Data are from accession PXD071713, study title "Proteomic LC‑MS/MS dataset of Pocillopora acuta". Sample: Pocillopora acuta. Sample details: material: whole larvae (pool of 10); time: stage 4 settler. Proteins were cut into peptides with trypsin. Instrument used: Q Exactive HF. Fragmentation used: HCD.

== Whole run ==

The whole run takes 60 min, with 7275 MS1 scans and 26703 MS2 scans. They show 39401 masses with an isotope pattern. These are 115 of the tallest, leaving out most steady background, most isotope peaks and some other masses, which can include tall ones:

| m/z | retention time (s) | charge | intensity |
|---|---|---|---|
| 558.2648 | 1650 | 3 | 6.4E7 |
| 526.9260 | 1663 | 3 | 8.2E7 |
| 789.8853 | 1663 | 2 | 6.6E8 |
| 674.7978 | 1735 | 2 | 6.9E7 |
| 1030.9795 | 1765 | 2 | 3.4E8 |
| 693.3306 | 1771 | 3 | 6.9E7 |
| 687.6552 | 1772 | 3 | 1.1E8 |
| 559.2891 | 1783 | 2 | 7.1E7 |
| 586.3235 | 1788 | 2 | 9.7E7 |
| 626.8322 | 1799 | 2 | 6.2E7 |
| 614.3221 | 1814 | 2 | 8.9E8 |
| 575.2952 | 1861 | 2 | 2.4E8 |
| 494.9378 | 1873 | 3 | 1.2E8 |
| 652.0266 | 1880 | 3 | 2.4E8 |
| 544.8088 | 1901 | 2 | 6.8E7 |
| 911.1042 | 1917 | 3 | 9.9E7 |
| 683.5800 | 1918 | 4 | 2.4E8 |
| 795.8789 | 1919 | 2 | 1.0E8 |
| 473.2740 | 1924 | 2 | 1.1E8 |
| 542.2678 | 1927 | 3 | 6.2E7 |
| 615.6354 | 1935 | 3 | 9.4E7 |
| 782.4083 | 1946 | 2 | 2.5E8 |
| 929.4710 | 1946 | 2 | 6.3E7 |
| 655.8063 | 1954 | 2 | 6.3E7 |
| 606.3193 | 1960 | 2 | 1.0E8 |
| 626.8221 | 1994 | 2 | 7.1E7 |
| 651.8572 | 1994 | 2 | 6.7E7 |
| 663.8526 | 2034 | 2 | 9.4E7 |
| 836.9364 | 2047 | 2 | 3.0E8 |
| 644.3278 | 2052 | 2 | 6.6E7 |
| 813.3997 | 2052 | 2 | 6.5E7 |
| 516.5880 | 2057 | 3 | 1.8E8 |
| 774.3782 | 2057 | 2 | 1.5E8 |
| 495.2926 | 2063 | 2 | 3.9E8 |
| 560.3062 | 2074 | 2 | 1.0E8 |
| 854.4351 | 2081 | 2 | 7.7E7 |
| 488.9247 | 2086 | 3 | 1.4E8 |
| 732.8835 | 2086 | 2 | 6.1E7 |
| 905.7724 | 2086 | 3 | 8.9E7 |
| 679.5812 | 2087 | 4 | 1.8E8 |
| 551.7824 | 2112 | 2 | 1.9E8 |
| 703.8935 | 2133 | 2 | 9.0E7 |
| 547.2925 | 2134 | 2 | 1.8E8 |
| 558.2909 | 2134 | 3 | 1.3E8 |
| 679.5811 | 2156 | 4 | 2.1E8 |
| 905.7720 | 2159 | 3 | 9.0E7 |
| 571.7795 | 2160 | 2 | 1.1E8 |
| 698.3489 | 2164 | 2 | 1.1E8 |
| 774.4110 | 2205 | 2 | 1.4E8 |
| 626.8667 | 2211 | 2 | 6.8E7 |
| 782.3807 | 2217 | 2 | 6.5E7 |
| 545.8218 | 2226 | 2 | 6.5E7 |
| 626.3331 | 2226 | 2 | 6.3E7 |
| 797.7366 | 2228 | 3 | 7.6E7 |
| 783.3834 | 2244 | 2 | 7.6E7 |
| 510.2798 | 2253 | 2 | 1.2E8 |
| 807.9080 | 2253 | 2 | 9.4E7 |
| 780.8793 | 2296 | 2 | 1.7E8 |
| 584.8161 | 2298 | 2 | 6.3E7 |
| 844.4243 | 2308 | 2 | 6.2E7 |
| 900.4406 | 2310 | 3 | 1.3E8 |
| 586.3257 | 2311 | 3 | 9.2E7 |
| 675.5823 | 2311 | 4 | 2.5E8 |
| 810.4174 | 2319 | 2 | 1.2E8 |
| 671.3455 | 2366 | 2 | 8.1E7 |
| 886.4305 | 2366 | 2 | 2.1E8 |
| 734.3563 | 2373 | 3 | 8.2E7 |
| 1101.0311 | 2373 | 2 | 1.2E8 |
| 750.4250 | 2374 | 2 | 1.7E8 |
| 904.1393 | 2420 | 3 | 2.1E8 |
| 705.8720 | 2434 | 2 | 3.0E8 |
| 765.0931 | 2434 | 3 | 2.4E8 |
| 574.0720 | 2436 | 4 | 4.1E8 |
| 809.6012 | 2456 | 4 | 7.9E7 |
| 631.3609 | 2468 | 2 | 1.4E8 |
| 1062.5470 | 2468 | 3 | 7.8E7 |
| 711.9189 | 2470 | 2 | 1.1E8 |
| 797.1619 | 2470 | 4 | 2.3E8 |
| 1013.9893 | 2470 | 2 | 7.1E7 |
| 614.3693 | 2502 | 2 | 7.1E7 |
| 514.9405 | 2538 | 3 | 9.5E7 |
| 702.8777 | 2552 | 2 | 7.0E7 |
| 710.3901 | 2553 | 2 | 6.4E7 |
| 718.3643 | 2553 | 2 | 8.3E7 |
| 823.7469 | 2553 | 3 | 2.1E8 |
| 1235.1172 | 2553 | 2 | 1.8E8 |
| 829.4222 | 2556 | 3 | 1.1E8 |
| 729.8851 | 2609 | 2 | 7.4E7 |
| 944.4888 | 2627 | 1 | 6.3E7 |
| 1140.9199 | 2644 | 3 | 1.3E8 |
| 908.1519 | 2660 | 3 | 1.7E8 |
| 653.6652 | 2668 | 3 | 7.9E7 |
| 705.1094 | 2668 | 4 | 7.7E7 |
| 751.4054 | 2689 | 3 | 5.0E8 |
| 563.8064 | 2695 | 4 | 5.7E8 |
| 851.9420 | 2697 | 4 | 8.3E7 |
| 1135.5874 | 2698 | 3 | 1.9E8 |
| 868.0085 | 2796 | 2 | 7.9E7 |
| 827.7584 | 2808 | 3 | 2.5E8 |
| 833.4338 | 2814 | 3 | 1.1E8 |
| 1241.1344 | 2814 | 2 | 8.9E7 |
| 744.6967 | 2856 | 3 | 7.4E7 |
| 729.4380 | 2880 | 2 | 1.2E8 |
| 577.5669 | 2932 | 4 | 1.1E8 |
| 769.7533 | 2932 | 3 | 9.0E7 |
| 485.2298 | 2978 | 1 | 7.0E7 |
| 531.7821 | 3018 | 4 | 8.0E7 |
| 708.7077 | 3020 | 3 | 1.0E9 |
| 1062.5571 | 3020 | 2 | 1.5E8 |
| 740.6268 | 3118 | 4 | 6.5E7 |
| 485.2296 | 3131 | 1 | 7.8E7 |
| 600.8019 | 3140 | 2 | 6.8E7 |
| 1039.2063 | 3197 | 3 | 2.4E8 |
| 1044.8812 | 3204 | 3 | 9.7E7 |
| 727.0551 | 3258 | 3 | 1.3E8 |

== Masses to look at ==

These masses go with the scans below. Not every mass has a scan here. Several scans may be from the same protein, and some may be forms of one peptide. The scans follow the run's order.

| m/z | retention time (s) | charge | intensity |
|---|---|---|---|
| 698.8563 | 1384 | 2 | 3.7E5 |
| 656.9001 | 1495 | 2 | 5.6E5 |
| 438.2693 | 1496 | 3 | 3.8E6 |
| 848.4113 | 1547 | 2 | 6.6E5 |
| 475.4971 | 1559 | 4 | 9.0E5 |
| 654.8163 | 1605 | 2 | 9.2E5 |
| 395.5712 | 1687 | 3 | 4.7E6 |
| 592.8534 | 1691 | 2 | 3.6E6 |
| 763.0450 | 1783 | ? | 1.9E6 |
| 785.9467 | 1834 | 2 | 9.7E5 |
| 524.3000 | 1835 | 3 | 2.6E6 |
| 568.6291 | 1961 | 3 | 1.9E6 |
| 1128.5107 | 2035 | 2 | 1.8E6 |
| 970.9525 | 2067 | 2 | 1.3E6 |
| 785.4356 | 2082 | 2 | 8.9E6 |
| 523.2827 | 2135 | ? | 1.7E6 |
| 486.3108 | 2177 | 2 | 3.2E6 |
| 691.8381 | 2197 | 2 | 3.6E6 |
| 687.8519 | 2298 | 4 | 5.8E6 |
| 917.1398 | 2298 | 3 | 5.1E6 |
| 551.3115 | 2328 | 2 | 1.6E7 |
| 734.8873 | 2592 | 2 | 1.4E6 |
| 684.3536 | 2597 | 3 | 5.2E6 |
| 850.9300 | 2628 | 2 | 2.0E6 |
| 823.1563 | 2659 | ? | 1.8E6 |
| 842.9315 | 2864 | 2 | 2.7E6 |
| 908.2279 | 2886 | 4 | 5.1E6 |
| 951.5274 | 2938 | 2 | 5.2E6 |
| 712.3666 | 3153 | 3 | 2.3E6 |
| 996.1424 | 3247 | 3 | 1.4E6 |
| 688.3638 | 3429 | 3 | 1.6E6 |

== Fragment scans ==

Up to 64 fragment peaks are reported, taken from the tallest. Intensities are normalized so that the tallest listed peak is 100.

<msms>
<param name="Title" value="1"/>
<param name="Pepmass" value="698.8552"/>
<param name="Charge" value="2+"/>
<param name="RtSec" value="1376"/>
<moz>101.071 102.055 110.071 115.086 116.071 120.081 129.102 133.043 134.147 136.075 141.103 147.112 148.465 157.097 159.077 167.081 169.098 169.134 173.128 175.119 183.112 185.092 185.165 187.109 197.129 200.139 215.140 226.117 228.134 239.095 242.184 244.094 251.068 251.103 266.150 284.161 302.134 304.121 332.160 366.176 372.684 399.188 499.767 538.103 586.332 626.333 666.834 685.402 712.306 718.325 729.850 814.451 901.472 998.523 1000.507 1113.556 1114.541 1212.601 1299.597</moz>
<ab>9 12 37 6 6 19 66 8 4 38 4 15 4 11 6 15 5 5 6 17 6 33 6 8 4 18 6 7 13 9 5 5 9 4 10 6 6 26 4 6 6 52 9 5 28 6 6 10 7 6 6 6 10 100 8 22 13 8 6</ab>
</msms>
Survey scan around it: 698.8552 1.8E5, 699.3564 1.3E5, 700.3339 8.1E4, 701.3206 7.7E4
Identified fragments:
y1 175.119
y5 586.332
y6 685.402
y7 814.451
y8 901.472
y9 998.523
y9(2+) 499.767
y10 1113.556
b2 185.092
b3 284.161
b4 399.188
b7 712.306
b2-H2O 167.081
b3-H2O 266.150
a2 157.097
SV-H2O internal 169.098
VP-CO internal 169.134
SV internal 187.109
VP internal 197.129
VQ-CO internal 200.139
VQ internal 228.134
SVD internal 302.134
immonium Q 101.071
immonium E 102.055
Proposed peptide: PSVDPSEVPSVQR, probability 99%
Source protein: Uracil-DNA glycosylase-like domain-containing protein (pdam_00009911, A0A3M6TH59, Pocillopora damicornis)

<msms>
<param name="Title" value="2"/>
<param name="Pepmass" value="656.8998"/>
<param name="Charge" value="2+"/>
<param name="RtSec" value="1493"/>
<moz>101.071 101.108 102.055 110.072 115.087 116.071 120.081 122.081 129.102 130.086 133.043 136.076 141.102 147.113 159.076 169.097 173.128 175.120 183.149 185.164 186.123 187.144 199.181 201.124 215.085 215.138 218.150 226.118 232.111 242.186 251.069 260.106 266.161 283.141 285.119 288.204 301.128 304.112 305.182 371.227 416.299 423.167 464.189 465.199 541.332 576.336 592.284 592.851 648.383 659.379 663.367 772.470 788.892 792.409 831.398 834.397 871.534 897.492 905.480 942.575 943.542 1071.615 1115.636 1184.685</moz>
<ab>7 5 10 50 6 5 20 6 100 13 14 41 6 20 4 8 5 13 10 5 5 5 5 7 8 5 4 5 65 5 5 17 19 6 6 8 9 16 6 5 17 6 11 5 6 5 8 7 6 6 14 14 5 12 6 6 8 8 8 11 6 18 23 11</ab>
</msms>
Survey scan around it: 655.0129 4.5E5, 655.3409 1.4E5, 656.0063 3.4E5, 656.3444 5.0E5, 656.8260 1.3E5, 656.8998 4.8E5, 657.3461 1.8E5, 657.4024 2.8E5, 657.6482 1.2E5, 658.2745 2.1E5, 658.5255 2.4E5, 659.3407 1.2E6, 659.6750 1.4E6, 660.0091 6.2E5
Identified fragments:
y1 147.113
y3 416.299
y5 659.379
y6 772.470
y7 871.534
y8 942.575
y9 1071.615
y10 1184.685
y10(2+) 592.851
b2 242.186
b3 371.227
b5 541.332
b8 897.492
y1-H2O 129.102
y1-NH3 130.086
a1 101.108
precursor-NH3(2+) 648.383
immonium Q 101.071
immonium E 102.055
Proposed peptide: KLEAVIQDLRK, probability 99%
Source protein: LTD domain-containing protein (pdam_00000788, A0A3M6TV08, Pocillopora damicornis)
Probable co-eluting peptide: C(+57.02)VYYHKPLLESGTLGTK, 3+, precursor 656.01. Ions: b2 260.106, y3 305.182, b3 423.167, y6 576.336, y7 663.367, y8 792.409

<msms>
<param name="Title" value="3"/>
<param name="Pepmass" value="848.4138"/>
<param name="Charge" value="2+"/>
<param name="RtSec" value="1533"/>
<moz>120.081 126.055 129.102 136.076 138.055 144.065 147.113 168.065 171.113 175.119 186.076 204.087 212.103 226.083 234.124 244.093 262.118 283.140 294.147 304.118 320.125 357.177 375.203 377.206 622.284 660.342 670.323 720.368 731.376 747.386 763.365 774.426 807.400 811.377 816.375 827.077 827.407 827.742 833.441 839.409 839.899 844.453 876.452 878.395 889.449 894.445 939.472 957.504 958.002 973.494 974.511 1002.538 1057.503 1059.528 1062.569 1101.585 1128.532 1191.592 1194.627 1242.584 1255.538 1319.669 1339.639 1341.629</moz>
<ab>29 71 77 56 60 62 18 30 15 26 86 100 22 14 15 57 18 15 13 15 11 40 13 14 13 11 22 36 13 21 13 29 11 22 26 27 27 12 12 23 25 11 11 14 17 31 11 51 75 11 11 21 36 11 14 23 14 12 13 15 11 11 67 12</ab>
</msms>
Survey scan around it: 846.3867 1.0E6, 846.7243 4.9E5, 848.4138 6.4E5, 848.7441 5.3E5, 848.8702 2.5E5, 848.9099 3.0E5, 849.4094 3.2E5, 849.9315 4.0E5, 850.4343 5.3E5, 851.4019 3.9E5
Identified fragments:
y1 147.113
y3 377.206
y7 807.400
y8 894.445
y9 1057.503
y10 1128.532
y11 1242.584
y12 1339.639
y12(2+) 670.323
b2 244.093
b3 357.177
y1-H2O 129.102
b2-H2O 226.083
b6-NH3 622.284
precursor-H2O(2+) 839.409
precursor-NH3(2+) 839.899
PNA internal 283.140
immonium Y 136.076
Proposed peptide: QDLPNAYSTSEITEK, probability 90%
Source protein: a variant or close relative of ADP-ribosylation factor (PMEA_00012732, A0AAU9WVJ7, Pocillopora meandrina)

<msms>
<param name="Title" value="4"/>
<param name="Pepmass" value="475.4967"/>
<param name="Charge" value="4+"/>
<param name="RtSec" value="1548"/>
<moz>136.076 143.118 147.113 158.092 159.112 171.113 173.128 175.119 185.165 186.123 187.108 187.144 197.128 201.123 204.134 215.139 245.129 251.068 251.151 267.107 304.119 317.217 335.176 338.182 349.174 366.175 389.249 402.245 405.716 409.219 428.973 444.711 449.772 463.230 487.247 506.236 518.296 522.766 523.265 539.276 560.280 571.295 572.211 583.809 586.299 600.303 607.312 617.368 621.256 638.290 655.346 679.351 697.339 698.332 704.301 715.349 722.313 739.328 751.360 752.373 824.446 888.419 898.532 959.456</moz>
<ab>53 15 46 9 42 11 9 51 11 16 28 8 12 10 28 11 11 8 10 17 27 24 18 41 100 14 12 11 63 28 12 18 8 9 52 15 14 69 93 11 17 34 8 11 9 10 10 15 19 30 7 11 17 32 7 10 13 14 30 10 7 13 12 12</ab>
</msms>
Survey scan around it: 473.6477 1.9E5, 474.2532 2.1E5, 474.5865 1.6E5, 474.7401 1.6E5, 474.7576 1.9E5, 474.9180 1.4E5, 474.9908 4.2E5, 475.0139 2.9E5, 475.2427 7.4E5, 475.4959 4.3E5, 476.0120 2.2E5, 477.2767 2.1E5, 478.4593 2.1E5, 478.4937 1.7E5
Identified fragments:
y1 147.113
y2 204.134
y3 317.217
y3(2+) 159.112
y7 751.360
y8 888.419
y8(2+) 444.711
y9 959.456
y13(2+) 715.349
y16(3+) 571.295
y17(3+) 600.303
b2 187.108
y2-H2O 186.123
Proposed peptide: VSPGKEEIVAHGFDDIGK isolated at M+1, probability 99%
Source protein: PLAT domain-containing protein (pdam_00019065, A0A3M6UF09, Pocillopora damicornis)

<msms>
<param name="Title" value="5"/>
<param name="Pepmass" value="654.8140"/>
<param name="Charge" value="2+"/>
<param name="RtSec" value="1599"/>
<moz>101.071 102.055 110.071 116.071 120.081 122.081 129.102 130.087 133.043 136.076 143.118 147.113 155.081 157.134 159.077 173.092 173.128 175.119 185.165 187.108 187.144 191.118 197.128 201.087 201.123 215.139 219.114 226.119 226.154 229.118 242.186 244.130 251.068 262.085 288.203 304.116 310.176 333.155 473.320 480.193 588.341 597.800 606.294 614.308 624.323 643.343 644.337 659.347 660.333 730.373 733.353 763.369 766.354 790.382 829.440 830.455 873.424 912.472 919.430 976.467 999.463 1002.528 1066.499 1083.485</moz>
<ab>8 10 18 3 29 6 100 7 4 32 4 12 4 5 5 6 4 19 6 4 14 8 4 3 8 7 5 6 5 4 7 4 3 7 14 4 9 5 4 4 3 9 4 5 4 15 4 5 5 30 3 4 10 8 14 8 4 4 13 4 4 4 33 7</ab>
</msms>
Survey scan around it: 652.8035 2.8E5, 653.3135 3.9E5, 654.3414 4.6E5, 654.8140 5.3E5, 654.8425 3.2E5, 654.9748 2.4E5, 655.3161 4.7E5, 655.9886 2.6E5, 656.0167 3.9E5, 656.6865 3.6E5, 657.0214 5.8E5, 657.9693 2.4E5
Identified fragments:
y1 175.119
y2 288.203
y5 643.343
y6 730.373
y7 829.440
y8 976.467
b2 219.114
b3 333.155
b4 480.193
y8-CH4SO 912.472
a2 191.118
immonium E 102.055
immonium F 120.081
Proposed peptide: AFNM(+15.99)VSPEELR, probability 99%
Source protein: Uracil-DNA glycosylase-like domain-containing protein (pdam_00009911, A0A3M6TH59, Pocillopora damicornis)

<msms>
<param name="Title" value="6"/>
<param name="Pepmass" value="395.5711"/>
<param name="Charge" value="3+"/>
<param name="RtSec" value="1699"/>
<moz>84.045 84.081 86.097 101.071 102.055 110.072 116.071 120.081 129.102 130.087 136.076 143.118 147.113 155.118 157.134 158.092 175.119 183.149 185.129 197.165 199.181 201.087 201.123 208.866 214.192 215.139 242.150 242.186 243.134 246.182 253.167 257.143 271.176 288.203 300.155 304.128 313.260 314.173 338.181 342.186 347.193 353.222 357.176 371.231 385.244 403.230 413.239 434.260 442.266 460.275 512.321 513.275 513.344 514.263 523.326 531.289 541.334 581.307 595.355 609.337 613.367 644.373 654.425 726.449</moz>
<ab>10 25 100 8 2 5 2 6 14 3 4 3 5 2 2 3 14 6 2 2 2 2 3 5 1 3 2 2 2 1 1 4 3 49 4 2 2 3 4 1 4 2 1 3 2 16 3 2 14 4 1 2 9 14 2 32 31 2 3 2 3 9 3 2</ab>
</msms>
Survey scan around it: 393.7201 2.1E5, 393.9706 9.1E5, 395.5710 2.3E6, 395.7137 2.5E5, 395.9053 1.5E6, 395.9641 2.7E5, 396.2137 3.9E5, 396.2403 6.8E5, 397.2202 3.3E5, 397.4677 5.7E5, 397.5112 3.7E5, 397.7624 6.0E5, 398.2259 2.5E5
Relative to scan 2, the neutral mass is about 128.09 Da lighter. Shared peaks include scan 2's b2, b3 and b5. Shifted by that mass: that scan's y3 to 288.203 (y2 here), y5 to 531.289 (y4 here), y6 to 644.373 (y5 here).
Identified fragments:
y1 175.119
y2 288.203
y3 403.230
y4 531.289
y5 644.373
b2 242.186
b3 371.231
b4 442.266
b5 541.334
b6 654.425
y1-NH3 158.092
y4-H2O 513.275
y4-NH3 514.263
y4-H2O(2+) 257.143
b3-H2O 353.222
b5-H2O 523.326
a2 214.192
EA internal 201.087
LE-CO internal 215.139
IQ internal 242.150
LE internal 243.134
EAV internal 300.155
LEA internal 314.173
IQD internal 357.176
LEAV internal 413.239
immonium E-H2O 84.045
immonium K-NH3 84.081
immonium L/I 86.097
immonium Q 101.071
immonium E 102.055
Proposed peptide: KLEAVIQDLR, probability 99%
Source protein: LTD domain-containing protein (pdam_00000788, A0A3M6TV08, Pocillopora damicornis)
Probable co-eluting peptide: IRELTLLAEK, 3+, precursor 395.91. Ions: y1 147.113, y3 347.193, y4 460.275, b4 512.321, b5 613.367, b6 726.449

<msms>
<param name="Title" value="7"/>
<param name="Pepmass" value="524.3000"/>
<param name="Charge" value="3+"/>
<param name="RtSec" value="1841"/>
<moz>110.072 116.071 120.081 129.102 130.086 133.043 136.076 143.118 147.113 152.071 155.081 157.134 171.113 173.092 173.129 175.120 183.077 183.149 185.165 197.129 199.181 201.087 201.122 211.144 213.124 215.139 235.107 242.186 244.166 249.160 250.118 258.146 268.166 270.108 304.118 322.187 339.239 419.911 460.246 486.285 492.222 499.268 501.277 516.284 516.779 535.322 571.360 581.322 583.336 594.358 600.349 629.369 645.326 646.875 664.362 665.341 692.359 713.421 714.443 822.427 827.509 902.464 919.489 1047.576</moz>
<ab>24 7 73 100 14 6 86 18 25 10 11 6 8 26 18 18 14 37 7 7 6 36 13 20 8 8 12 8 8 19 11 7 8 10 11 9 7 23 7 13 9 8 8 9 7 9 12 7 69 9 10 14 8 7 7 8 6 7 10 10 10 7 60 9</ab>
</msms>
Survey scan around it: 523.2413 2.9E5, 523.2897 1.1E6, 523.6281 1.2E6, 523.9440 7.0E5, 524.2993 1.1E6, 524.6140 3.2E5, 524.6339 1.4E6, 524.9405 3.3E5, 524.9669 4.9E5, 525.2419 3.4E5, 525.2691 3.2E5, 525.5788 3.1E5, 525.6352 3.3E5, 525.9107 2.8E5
Identified fragments:
y1 147.113
y4 535.322
y4(2+) 268.166
y5 664.362
y7 822.427
y8 919.489
y8(2+) 460.246
y9 1047.576
y11(2+) 629.369
y11(3+) 419.911
b2 201.087
y1-H2O 129.102
y1-NH3 130.086
y2-NH3 258.146
y8-NH3 902.464
b2-H2O 183.077
a2 173.092
PIK internal 339.239
PIKPSA internal 594.358
PSAEFL internal 645.326
immonium F 120.081
Proposed peptide: EAIPIKPSAEFLQK, probability 99%
Source protein: Glutamate dehydrogenase (PMEA_00023870, A0AAU9XI74, Pocillopora meandrina)

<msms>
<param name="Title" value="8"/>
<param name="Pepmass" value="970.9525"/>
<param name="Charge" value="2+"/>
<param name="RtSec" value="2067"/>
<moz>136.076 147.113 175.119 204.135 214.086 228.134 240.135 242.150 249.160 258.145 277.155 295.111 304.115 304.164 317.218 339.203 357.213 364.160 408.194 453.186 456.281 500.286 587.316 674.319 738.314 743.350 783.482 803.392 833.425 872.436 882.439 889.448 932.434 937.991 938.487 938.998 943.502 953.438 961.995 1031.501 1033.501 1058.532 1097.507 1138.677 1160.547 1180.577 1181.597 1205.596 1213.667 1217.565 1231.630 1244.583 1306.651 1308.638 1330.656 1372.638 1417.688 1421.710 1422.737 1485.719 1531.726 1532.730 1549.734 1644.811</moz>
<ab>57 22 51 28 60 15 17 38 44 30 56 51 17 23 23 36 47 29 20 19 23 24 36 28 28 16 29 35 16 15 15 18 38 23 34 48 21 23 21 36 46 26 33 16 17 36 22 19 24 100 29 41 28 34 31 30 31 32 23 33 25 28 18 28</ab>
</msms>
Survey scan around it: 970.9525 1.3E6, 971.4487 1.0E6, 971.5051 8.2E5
Identified fragments:
y1 147.113
y2 204.135
y3 317.218
y8 783.482
y9 943.502
y10 1058.532
y11 1205.596
y12 1306.651
y15 1549.734
y13-H2O 1417.688
y15-H2O 1531.726
immonium Y 136.076
y15-H2O+i 1532.730
Proposed peptide: GGGGYGGETFDC(+57.02)PANALLGK, probability 90%
Source protein: Uncharacterized protein (PMEA_00022443, A0AAU9XEG3, Pocillopora meandrina)

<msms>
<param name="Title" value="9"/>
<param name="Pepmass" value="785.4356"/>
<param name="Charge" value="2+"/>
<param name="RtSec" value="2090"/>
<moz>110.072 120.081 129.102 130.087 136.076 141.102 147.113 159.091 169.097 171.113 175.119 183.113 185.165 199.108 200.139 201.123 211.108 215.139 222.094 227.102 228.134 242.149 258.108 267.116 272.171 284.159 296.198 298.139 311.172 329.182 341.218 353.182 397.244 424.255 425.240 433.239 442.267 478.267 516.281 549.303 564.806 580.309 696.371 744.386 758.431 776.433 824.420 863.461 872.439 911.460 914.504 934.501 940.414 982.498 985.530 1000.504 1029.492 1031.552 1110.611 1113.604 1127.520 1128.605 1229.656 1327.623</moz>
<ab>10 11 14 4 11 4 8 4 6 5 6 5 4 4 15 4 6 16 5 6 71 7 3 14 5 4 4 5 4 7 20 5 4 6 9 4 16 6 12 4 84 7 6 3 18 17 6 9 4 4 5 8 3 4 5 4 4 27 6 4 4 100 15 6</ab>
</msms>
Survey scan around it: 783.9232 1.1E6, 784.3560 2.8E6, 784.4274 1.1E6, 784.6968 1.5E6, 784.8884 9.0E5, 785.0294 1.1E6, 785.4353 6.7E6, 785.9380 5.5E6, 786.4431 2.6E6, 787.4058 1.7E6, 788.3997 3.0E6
Identified fragments:
y1 147.113
y5 433.239
y6 580.309
y8 776.433
y9 863.461
y10 934.501
y11 1031.552
y11(2+) 516.281
y12 1128.605
y12(2+) 564.806
y13 1229.656
b2 228.134
b3 341.218
b4 442.267
y1-H2O 129.102
y1-NH3 130.087
y2-NH3 201.123
b2-NH3 211.108
b4-H2O 424.255
b4-NH3 425.240
a2 200.139
PA-CO internal 141.102
PA internal 169.097
TP-CO internal 171.113
TP internal 199.108
IT internal 215.139
SPV internal 284.159
NIT-H2O internal 311.172
NIT internal 329.182
PPAS internal 353.182
PPASPV internal 549.303
immonium F 120.081
Proposed peptide: LNITPPASPVFGASAK, probability 99%
Source protein: LTD domain-containing protein (pdam_00000788, A0A3M6TV08, Pocillopora damicornis)

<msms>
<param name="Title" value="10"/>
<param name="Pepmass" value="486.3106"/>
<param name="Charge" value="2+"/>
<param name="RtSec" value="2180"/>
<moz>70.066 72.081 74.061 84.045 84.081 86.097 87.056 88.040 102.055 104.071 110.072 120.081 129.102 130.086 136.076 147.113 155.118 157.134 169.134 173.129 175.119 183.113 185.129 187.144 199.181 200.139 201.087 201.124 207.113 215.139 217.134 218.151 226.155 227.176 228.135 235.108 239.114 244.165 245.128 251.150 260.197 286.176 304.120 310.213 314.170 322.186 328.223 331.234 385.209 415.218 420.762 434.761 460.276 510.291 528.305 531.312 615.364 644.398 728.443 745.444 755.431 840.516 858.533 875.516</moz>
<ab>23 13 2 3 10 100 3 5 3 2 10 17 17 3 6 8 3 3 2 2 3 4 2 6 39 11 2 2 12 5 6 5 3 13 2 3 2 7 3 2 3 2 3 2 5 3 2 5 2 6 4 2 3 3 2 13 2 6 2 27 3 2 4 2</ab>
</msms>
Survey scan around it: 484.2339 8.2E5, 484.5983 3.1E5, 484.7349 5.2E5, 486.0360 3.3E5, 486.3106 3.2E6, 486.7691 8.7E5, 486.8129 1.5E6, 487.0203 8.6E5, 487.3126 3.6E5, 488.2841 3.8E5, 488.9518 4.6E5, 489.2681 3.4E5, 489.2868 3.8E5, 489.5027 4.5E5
Identified fragments:
y1 147.113
y2 218.151
y3 331.234
y4 460.276
y5 531.312
y6 644.398
y7 745.444
y8 858.533
b2 227.176
b3 328.223
y1-H2O 129.102
y1-NH3 130.086
y2-H2O 200.139
y2-NH3 201.124
y8-H2O 840.516
y8-H2O(2+) 420.762
b3-H2O 310.213
a2 199.181
IA-CO internal 157.134
IA internal 185.129
LT-CO internal 187.144
AE internal 201.087
LT internal 215.139
TIA internal 286.176
IAE internal 314.170
AELA internal 385.209
TIAE internal 415.218
immonium T 74.061
immonium E-H2O 84.045
immonium K-NH3 84.081
immonium L/I 86.097
immonium E 102.055
Proposed peptide: LLTIAELAK, probability 99%
Source protein: PLAT domain-containing protein (pdam_00019065, A0A3M6UF09, Pocillopora damicornis)

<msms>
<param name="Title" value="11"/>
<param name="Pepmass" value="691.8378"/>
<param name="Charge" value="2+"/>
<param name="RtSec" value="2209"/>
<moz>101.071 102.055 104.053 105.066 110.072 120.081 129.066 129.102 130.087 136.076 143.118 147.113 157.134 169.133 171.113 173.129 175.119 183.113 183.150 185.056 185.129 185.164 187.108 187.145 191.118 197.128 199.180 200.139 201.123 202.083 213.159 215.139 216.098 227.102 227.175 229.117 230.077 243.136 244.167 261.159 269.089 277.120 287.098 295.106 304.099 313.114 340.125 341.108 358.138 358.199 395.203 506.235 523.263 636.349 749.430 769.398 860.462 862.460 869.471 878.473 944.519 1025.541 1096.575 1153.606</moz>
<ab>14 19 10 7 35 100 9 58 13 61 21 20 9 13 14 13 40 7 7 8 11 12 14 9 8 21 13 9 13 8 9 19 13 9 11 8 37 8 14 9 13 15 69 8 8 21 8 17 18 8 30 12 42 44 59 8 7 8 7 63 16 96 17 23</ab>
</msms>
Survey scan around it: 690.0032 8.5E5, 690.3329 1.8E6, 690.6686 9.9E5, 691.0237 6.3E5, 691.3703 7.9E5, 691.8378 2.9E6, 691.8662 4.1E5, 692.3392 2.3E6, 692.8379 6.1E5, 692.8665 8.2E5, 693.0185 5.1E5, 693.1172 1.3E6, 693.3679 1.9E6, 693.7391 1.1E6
Identified fragments:
y1 175.119
y3 395.203
y4 523.263
y5 636.349
y6 749.430
y7 878.473
y8 1025.541
y9 1096.575
y10 1153.606
b2 230.077
b3 287.098
b4 358.138
y4-NH3 506.235
y7-H2O 860.462
b3-H2O 269.089
b4-H2O 340.125
b4-NH3 341.108
a2 202.083
GA internal 129.066
LI-CO internal 199.180
EL-CO internal 215.139
LI internal 227.175
EL internal 243.136
FE internal 277.120
immonium Q 101.071
immonium E 102.055
immonium F 120.081
immonium Y 136.076
Proposed peptide: DNGAFELIQGYR, probability 99%
Source protein: Glutamate dehydrogenase (PMEA_00023870, A0AAU9XI74, Pocillopora meandrina)

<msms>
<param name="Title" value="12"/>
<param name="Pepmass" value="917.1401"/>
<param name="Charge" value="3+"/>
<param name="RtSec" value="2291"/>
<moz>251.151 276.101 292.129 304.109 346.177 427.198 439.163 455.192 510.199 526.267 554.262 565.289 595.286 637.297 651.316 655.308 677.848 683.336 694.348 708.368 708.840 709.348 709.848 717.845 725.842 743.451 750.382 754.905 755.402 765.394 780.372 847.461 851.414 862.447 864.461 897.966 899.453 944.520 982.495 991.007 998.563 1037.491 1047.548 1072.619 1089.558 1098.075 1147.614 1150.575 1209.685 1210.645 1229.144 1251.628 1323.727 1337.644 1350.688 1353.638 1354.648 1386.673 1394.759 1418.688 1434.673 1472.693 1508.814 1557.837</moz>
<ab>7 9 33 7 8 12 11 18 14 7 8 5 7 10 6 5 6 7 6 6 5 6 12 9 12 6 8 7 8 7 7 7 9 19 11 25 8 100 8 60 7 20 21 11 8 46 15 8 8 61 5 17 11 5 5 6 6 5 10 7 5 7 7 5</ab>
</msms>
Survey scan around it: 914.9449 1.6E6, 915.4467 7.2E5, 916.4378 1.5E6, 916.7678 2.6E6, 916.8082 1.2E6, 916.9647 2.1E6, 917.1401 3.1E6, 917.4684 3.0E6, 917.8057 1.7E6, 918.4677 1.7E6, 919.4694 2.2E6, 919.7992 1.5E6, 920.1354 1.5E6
Identified fragments:
y7 847.461
y8 944.520
y9 1072.619
y10 1209.685
y12 1394.759
y14 1508.814
y14(2+) 754.905
y16(2+) 862.447
y17(2+) 897.966
y18(2+) 991.007
y19(2+) 1047.548
y20(2+) 1098.075
y21(2+) 1147.614
y22(2+) 1229.144
b3 292.129
b4 455.192
b5 554.262
b6 655.308
b13 1354.648
y18-NH3(2+) 982.495
y20-NH3(2+) 1089.558
b6-H2O 637.297
b7-H2O 750.382
a4 427.198
a5 526.267
y14(2+)+i 755.402
Proposed peptide: SGFYVTIWASQGGGQHKPPSELVFR isolated at M+1, probability 99%
Source protein: LTD domain-containing protein (pdam_00000788, A0A3M6TV08, Pocillopora damicornis)

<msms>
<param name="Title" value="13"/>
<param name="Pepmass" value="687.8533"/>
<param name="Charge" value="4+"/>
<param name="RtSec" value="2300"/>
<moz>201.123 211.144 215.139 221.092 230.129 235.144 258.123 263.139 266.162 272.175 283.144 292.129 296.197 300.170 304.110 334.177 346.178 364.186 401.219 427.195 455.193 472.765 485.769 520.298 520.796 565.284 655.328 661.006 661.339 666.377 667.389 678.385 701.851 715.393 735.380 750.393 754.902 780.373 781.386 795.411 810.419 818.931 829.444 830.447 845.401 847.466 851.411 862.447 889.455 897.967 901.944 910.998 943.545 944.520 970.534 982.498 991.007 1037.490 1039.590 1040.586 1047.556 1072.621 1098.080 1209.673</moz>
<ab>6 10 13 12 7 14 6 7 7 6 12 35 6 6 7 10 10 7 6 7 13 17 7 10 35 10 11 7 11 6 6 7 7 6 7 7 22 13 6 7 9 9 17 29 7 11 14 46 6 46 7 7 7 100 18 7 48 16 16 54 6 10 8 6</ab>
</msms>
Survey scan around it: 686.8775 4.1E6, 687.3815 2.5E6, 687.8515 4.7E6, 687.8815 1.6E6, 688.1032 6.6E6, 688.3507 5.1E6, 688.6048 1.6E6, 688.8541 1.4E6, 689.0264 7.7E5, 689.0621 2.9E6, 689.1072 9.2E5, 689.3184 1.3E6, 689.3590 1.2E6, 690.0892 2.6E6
Identified fragments:
y7 847.466
y8 944.520
y8(2+) 472.765
y9 1072.621
y10 1209.673
y14(2+) 754.902
y15(2+) 818.931
y16(2+) 862.447
y17(2+) 897.967
y18(2+) 991.007
y18(3+) 661.006
y19(2+) 1047.556
y20(2+) 1098.080
b3 292.129
b4 455.193
y7-NH3 830.447
y15-NH3(2+) 810.419
y17-NH3(2+) 889.455
y18-NH3(2+) 982.498
a4 427.195
VT internal 201.123
TI internal 215.139
WA-CO internal 230.129
YV-CO internal 235.144
WA internal 258.123
YV internal 263.139
HK internal 266.162
IW-CO internal 272.175
IW internal 300.170
YVT-H2O internal 346.178
YVT internal 364.186
TIW internal 401.219
y18(3+)+i 661.339
Proposed peptide: SGFYVTIWASQGGGQHKPPSELVFR, probability 99%
Source protein: LTD domain-containing protein (pdam_00000788, A0A3M6TV08, Pocillopora damicornis)

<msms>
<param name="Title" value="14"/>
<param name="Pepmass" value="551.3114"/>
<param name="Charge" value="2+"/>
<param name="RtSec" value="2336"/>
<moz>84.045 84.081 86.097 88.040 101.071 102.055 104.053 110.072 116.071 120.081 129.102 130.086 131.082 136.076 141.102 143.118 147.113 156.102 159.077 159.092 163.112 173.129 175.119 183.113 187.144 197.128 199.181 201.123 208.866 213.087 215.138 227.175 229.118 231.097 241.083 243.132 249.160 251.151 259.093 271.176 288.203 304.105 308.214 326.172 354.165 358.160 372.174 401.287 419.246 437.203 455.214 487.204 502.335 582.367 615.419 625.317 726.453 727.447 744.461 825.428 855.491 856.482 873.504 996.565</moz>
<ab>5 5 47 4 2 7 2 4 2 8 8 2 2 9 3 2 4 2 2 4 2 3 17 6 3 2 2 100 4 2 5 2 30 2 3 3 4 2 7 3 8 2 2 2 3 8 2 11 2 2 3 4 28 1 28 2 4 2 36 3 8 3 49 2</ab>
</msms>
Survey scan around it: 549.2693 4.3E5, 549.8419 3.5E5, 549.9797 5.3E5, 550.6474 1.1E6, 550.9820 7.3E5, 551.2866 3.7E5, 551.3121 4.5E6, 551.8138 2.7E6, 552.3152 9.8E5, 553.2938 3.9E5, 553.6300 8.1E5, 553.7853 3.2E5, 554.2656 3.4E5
Identified fragments:
y1 175.119
y2 288.203
y3 401.287
y4 502.335
y5 615.419
y5(2+) 308.214
y6 744.461
y7 873.504
b2 229.118
b3 358.160
b4 487.204
y2-NH3 271.176
y6-H2O 726.453
y7-H2O 855.491
y7-NH3 856.482
a1 88.040
a2 201.123
LT-CO internal 187.144
LT-H2O internal 197.128
LI-CO internal 199.181
LT internal 215.138
LI internal 227.175
EE-CO internal 231.097
EE-H2O internal 241.083
LE internal 243.132
EE internal 259.093
LEE-H2O internal 354.165
LEE internal 372.174
immonium E-H2O 84.045
immonium L/I 86.097
immonium E 102.055
Proposed peptide: DLEELTLIR, probability 99%
Source protein: LTD domain-containing protein (pdam_00000788, A0A3M6TV08, Pocillopora damicornis)

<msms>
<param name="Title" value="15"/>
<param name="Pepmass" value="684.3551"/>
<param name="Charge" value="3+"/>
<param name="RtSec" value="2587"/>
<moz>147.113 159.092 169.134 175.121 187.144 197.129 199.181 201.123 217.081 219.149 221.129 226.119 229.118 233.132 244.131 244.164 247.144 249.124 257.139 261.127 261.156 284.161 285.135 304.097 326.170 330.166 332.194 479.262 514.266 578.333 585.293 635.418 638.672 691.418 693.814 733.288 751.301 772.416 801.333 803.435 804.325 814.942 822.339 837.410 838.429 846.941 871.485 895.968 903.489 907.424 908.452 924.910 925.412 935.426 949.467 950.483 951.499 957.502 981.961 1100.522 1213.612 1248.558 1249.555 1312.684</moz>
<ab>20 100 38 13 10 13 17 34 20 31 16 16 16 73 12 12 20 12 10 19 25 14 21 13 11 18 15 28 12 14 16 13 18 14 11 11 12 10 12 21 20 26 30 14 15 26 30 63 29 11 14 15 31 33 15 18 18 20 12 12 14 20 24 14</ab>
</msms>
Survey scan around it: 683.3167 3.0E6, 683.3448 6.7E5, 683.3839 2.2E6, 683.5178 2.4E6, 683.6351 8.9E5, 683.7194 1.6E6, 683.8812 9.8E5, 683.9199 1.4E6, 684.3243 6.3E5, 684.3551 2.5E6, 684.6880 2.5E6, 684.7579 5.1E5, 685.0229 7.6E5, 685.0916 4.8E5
Identified fragments:
y1 147.113
y2 261.156
y3 332.194
y4 479.262
y5 578.333
y6 691.418
b2 261.127
b16(2+) 895.968
y2-NH3 244.131
b2-CH4SO 197.129
a2 233.132
DELR internal 514.266
Proposed peptide: M(+15.99)LGEDELRDATLLVFANK, probability 90%
Source protein: a variant or close relative of ADP-ribosylation factor (PMEA_00012732, A0AAU9WVJ7, Pocillopora meandrina)

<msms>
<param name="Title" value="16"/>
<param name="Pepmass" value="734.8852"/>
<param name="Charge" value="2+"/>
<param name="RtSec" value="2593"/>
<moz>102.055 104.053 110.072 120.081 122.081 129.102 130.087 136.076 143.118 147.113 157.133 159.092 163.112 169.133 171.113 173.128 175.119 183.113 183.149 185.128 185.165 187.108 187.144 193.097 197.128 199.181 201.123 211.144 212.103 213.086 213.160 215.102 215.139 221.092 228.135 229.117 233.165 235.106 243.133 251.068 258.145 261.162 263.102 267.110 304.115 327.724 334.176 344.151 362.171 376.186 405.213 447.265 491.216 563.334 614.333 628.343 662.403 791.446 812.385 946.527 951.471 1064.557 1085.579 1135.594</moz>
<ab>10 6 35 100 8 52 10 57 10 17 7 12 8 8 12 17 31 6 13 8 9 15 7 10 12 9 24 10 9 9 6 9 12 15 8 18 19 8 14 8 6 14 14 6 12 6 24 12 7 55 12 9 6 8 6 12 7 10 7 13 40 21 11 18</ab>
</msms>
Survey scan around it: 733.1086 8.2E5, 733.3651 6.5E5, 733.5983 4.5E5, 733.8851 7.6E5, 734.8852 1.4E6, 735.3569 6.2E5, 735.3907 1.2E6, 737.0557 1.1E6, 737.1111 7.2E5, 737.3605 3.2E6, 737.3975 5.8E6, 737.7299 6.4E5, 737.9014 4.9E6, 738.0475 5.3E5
Identified fragments:
y1 175.119
y5 563.334
y6 662.403
y7 791.446
y8 951.471
y9 1064.557
y10 1135.594
b2 221.092
b3 334.176
b4 405.213
a2 193.097
immonium E 102.055
immonium F 120.081
immonium Y 136.076
Proposed peptide: GYLAIC(+57.02)EVAVFAR, probability 99%
Source protein: PLAT domain-containing protein (pdam_00019065, A0A3M6UF09, Pocillopora damicornis)

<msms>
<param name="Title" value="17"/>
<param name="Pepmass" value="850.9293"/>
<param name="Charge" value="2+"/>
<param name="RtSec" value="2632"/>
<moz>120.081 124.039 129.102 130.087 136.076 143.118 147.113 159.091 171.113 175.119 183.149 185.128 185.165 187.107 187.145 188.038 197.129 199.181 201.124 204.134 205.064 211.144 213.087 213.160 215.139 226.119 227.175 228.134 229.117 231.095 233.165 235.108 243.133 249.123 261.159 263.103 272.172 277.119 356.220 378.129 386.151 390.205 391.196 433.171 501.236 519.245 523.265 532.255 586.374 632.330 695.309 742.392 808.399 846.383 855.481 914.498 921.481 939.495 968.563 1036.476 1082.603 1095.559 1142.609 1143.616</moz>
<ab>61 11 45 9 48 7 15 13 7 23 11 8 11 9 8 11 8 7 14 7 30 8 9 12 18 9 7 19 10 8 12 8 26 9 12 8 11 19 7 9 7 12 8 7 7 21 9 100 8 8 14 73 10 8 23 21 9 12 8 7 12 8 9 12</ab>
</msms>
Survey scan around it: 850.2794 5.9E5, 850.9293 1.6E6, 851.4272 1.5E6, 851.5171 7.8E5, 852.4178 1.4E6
Identified fragments:
y1 147.113
y4 532.255
y6 742.392
y7 855.481
y8 968.563
y9 1082.603
b2 205.064
b4 433.171
b7 846.383
y1-H2O 129.102
y1-NH3 130.087
PC(+57.02)Q internal 386.151
immonium W 159.091
Proposed peptide: GM(+15.99)IDWNLLPLPC(+57.02)QK, probability 99%
Source protein: Uracil-DNA glycosylase-like domain-containing protein (pdam_00009911, A0A3M6TH59, Pocillopora damicornis)

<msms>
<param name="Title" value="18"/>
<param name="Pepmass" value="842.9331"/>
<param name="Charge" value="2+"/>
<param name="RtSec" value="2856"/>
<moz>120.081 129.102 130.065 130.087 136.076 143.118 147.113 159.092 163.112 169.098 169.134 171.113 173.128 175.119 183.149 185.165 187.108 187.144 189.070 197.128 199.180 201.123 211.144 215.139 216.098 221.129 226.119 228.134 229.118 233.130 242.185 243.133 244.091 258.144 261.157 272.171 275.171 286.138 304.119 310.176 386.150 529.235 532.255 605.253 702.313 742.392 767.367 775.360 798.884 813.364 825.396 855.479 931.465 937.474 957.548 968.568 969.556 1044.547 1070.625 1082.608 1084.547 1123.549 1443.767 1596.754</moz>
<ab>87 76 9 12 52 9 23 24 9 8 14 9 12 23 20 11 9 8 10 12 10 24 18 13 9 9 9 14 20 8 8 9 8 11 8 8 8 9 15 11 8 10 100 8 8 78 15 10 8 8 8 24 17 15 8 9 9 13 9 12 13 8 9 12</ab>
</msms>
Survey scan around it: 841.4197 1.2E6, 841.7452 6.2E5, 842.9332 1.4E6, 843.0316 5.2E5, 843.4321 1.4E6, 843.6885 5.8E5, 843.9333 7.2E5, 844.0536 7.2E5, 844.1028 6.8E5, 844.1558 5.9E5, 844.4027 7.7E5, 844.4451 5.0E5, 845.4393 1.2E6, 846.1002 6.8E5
Against scan 17, this peptide measures about 15.99 Da lighter. The peaks in common include scan 17's y1, y4, y6, y7, y8 and y9. Moved by the same mass: that scan's b2 to 189.070.
Identified fragments:
y1 147.113
y2 275.171
y4 532.255
y6 742.392
y7 855.479
y8 968.568
y9 1082.608
b2 189.070
y1-H2O 129.102
y1-NH3 130.087
y2-NH3 258.144
b7-NH3 813.364
PC(+57.02)Q internal 386.150
immonium W 159.092
Proposed peptide: GMIDWNLLPLPC(+57.02)QK, probability 99%
Source protein: Uracil-DNA glycosylase-like domain-containing protein (pdam_00009911, A0A3M6TH59, Pocillopora damicornis)

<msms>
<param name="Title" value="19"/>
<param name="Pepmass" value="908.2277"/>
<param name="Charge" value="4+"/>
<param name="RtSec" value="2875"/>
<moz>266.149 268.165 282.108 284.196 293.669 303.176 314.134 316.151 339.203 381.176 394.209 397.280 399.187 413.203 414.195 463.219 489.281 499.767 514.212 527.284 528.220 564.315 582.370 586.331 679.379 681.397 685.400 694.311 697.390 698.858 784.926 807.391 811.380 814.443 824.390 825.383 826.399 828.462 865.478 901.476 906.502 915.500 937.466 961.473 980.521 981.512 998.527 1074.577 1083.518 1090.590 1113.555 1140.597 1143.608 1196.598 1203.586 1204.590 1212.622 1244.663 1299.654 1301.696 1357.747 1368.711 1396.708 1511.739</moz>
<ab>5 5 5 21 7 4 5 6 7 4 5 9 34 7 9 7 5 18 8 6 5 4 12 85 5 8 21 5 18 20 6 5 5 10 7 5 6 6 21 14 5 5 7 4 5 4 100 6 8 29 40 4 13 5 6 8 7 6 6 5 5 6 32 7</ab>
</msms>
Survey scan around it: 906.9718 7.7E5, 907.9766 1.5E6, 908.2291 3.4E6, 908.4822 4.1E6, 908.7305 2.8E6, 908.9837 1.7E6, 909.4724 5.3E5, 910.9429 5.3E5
Identified fragments:
y2 303.176
y4 489.281
y5 586.331
y5(2+) 293.669
y6 685.400
y7 814.443
y8 901.476
y9 998.527
y9(2+) 499.767
y10 1113.555
y11 1212.622
y12 1299.654
y13 1396.708
y13(2+) 698.858
y14 1511.739
b3 284.196
b4 397.280
b7 697.390
b9 865.478
b11 1090.590
b13 1244.663
b14 1357.747
y9-H2O 980.521
b7-H2O 679.379
PAP internal 266.149
PGL internal 268.165
PSE internal 314.134
SLD internal 316.151
PGLA internal 339.203
DPAP internal 381.176
PAPQ internal 394.209
DPSV internal 399.187
SLDP internal 413.203
LGQD internal 414.195
FSLD internal 463.219
PQPGLA internal 564.315
Proposed peptide: AVILGQDPAPQPGLATGLAFSLDPSVDPSEVPSVQR isolated at M+1, probability 99%
Source protein: Uracil-DNA glycosylase-like domain-containing protein (pdam_00009911, A0A3M6TH59, Pocillopora damicornis)

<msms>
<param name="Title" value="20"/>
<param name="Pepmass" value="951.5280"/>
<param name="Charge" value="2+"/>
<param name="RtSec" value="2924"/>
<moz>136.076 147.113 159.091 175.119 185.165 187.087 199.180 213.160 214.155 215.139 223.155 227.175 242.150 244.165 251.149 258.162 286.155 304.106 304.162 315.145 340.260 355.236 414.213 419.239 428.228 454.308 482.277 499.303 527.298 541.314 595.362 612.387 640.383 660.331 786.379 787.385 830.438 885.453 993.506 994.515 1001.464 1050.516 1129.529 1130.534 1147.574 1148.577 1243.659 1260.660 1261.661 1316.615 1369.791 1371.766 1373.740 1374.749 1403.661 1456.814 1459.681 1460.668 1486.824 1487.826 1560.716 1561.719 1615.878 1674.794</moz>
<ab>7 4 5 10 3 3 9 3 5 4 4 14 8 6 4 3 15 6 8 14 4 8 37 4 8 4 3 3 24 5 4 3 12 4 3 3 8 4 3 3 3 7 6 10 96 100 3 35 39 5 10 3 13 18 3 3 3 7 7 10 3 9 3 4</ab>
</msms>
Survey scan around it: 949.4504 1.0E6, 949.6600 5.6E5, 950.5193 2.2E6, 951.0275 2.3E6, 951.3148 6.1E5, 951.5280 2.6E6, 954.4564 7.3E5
Identified fragments: no assignments
Proposed peptide: no reliable match
Several fragments fit a peptide of similar m/z: VWQLILPGYGLGAVEER, 2+, precursor 950.52. Ions: y1 175.119, b2 286.155, y2 304.162, b3 414.213, b4 527.298, b5 640.383, y6 660.331, y8 830.438, y9 993.506, y10 1050.516, y11 1147.574, y12 1260.660, y13 1373.740, y14 1486.824

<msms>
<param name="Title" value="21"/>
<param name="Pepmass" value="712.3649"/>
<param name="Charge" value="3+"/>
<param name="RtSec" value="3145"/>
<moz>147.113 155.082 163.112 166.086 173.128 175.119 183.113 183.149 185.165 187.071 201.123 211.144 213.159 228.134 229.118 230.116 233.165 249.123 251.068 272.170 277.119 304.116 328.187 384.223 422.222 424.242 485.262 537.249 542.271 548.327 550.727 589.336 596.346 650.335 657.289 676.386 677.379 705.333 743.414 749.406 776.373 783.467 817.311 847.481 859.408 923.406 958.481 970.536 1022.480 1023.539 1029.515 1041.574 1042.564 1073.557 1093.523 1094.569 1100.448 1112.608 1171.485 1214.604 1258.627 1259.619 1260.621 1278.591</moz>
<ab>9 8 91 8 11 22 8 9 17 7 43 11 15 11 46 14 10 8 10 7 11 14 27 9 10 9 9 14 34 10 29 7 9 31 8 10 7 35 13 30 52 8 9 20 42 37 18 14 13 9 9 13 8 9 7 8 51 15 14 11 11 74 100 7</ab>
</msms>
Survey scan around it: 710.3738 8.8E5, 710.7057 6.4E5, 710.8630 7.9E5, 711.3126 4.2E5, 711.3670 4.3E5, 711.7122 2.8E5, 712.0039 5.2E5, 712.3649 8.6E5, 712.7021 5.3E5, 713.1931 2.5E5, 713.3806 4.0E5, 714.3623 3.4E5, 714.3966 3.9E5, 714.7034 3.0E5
Identified fragments:
y1 147.113
y4 422.222
y5 537.249
y6 650.335
y7 749.406
y10-H2O 1073.557
Proposed peptide: DGLGGILAFEADNLVIDSTSK, probability 90%
Source protein: Uncharacterized protein (PMEA_00022443, A0AAU9XEG3, Pocillopora meandrina)
Probable co-eluting peptide: GPSGIALFLGGAAVM(+15.99)AYGFYR, 3+, precursor 712.03. Ions: b2 155.082, y1 175.119, y4 542.271, y5 705.333, y6 776.373, y7 923.406, b11 970.536, y8 1022.480, b12 1041.574, b13 1112.608, y12 1278.591

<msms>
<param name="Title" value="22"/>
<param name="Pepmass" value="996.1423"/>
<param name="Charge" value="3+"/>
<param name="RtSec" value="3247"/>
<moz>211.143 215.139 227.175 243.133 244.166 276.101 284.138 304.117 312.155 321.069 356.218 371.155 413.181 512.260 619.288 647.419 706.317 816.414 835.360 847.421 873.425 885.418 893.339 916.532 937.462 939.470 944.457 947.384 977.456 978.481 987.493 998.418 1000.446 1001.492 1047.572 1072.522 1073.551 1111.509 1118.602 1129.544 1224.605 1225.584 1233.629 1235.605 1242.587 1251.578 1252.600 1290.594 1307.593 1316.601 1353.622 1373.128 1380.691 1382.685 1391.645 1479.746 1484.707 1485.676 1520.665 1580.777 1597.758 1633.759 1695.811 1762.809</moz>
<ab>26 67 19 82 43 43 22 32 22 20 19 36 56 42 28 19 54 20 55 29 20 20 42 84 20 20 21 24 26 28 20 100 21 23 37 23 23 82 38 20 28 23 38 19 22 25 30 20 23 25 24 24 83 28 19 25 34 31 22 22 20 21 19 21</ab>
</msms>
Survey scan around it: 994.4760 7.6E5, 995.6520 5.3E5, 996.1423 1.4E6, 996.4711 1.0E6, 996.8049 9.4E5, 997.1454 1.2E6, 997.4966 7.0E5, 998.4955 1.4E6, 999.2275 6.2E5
Identified fragments:
y2 244.166
y5 619.288
y6 706.317
y7 835.360
y8 998.418
y9 1111.509
y10 1224.605
y11 1353.622
y13 1597.758
y21(2+) 1251.578
b2 243.133
b3 356.218
b14 1633.759
b15 1762.809
y21-H2O(2+) 1242.587
y22-NH3(2+) 1307.593
b13-H2O 1484.707
a2 215.139
Proposed peptide: ELLETATYETHTLMEILYESSC(+57.02)QPK, probability 99%
Source protein: Uracil-DNA glycosylase-like domain-containing protein (pdam_00009911, A0A3M6TH59, Pocillopora damicornis)

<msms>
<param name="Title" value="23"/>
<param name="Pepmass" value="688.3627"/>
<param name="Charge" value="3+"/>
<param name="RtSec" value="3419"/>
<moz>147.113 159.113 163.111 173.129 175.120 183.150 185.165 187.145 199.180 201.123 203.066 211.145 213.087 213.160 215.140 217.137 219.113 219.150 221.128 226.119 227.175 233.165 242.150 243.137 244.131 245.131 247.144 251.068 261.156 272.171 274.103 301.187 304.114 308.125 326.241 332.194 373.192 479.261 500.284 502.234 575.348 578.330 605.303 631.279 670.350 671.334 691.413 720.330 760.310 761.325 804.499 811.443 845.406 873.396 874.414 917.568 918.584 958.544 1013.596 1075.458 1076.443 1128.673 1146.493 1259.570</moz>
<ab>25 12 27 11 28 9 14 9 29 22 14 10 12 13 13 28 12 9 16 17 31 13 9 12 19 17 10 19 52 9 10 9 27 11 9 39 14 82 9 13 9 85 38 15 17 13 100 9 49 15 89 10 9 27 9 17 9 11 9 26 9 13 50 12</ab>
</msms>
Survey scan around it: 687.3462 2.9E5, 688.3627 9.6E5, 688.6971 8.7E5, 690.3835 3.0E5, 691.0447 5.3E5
Identified fragments:
y1 147.113
y2 261.156
y3 332.194
y4 479.261
y5 578.330
y6 691.413
y7 804.499
y8 917.568
b2 245.131
b3 373.192
b4 502.234
b5 631.279
b6 760.310
b7 873.396
b9 1075.458
b10 1146.493
b11 1259.570
y2-NH3 244.131
a2 217.137
a7 845.406
LS-CO internal 173.129
LV-CO internal 185.165
IL-CO internal 199.180
LS internal 201.123
SD internal 203.066
LV internal 213.160
FA internal 219.113
VF-CO internal 219.150
IL internal 227.175
LQ internal 242.150
VF internal 247.144
SDA internal 274.103
LLV internal 326.241
Proposed peptide: MLQEEELSDAILLVFANK, probability 99%
Source protein: a variant or close relative of ADP-ribosylation factor (PMEA_00012732, A0AAU9WVJ7, Pocillopora meandrina)

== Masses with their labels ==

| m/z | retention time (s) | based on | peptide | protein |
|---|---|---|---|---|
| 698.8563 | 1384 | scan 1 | PSVDPSEVPSVQR | Uracil-DNA glycosylase-like domain-containing protein (A0A3M6TH59) |
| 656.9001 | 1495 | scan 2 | KLEAVIQDLRK | LTD domain-containing protein (A0A3M6TV08) |
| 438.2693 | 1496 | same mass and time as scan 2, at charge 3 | KLEAVIQDLRK | LTD domain-containing protein (A0A3M6TV08) |
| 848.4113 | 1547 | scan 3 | QDLPNAYSTSEITEK | a variant or close relative of ADP-ribosylation factor (A0AAU9WVJ7) |
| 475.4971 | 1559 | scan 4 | VSPGKEEIVAHGFDDIGK isolated at M+1 | PLAT domain-containing protein (A0A3M6UF09) |
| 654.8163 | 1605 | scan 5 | AFNM(+15.99)VSPEELR | Uracil-DNA glycosylase-like domain-containing protein (A0A3M6TH59) |
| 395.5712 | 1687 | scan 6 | KLEAVIQDLR | LTD domain-containing protein (A0A3M6TV08) |
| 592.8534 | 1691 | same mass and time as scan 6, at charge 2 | KLEAVIQDLR | LTD domain-containing protein (A0A3M6TV08) |
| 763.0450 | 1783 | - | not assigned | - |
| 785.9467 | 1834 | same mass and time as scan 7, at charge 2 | EAIPIKPSAEFLQK | Glutamate dehydrogenase (A0AAU9XI74) |
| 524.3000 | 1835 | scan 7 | EAIPIKPSAEFLQK | Glutamate dehydrogenase (A0AAU9XI74) |
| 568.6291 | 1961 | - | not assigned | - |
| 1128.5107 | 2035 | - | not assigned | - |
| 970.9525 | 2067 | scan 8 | GGGGYGGETFDC(+57.02)PANALLGK | Uncharacterized protein (A0AAU9XEG3) |
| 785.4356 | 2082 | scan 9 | LNITPPASPVFGASAK | LTD domain-containing protein (A0A3M6TV08) |
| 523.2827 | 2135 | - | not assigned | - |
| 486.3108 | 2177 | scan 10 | LLTIAELAK | PLAT domain-containing protein (A0A3M6UF09) |
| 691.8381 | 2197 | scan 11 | DNGAFELIQGYR | Glutamate dehydrogenase (A0AAU9XI74) |
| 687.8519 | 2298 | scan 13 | SGFYVTIWASQGGGQHKPPSELVFR | LTD domain-containing protein (A0A3M6TV08) |
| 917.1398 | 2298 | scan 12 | SGFYVTIWASQGGGQHKPPSELVFR isolated at M+1 | LTD domain-containing protein (A0A3M6TV08) |
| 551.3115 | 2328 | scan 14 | DLEELTLIR | LTD domain-containing protein (A0A3M6TV08) |
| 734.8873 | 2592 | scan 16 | GYLAIC(+57.02)EVAVFAR | PLAT domain-containing protein (A0A3M6UF09) |
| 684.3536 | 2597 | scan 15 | M(+15.99)LGEDELRDATLLVFANK | a variant or close relative of ADP-ribosylation factor (A0AAU9WVJ7) |
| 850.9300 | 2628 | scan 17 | GM(+15.99)IDWNLLPLPC(+57.02)QK | Uracil-DNA glycosylase-like domain-containing protein (A0A3M6TH59) |
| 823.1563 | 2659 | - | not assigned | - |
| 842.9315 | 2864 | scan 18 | GMIDWNLLPLPC(+57.02)QK | Uracil-DNA glycosylase-like domain-containing protein (A0A3M6TH59) |
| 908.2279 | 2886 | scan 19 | AVILGQDPAPQPGLATGLAFSLDPSVDPSEVPSVQR isolated at M+1 | Uracil-DNA glycosylase-like domain-containing protein (A0A3M6TH59) |
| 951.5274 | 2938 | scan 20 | not assigned | - |
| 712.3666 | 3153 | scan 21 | DGLGGILAFEADNLVIDSTSK | Uncharacterized protein (A0AAU9XEG3) |
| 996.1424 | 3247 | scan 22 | ELLETATYETHTLMEILYESSC(+57.02)QPK | Uracil-DNA glycosylase-like domain-containing protein (A0A3M6TH59) |
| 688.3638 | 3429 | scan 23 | MLQEEELSDAILLVFANK | a variant or close relative of ADP-ribosylation factor (A0AAU9WVJ7) |

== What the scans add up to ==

- Scans 1, 5, 17, 18, 19 and 22: 5 peptides of Uracil-DNA glycosylase-like domain-containing protein (pdam_00009911, A0A3M6TH59, Pocillopora damicornis). These scans cover residues 34-58, 409-455 and 578-591 of its 619 residues.
- Scans 2, 6, 9, 12, 13 and 14: 5 peptides of LTD domain-containing protein (pdam_00000788, A0A3M6TV08, Pocillopora damicornis). These scans cover residues 156-166, 283-291, 389-404 and 481-505 of its 566 residues.
- Scans 3, 15 and 23: 3 peptides of ADP-ribosylation factor (PMEA_00012732, A0AAU9WVJ7, Pocillopora meandrina) or of its close relatives.
- Scans 4, 10 and 16: 3 peptides of PLAT domain-containing protein (pdam_00019065, A0A3M6UF09, Pocillopora damicornis). These scans cover residues 851-859, 925-942 and 2237-2249 of its 2282 residues.
- Scans 7 and 11: 2 peptides of Glutamate dehydrogenase (PMEA_00023870, A0AAU9XI74, Pocillopora meandrina). These scans cover residues 105-116 and 461-474 of its 536 residues.
- Scans 8 and 21: 2 peptides of Uncharacterized protein (PMEA_00022443, A0AAU9XEG3, Pocillopora meandrina). These scans cover residues 159-179 and 197-216 of its 510 residues.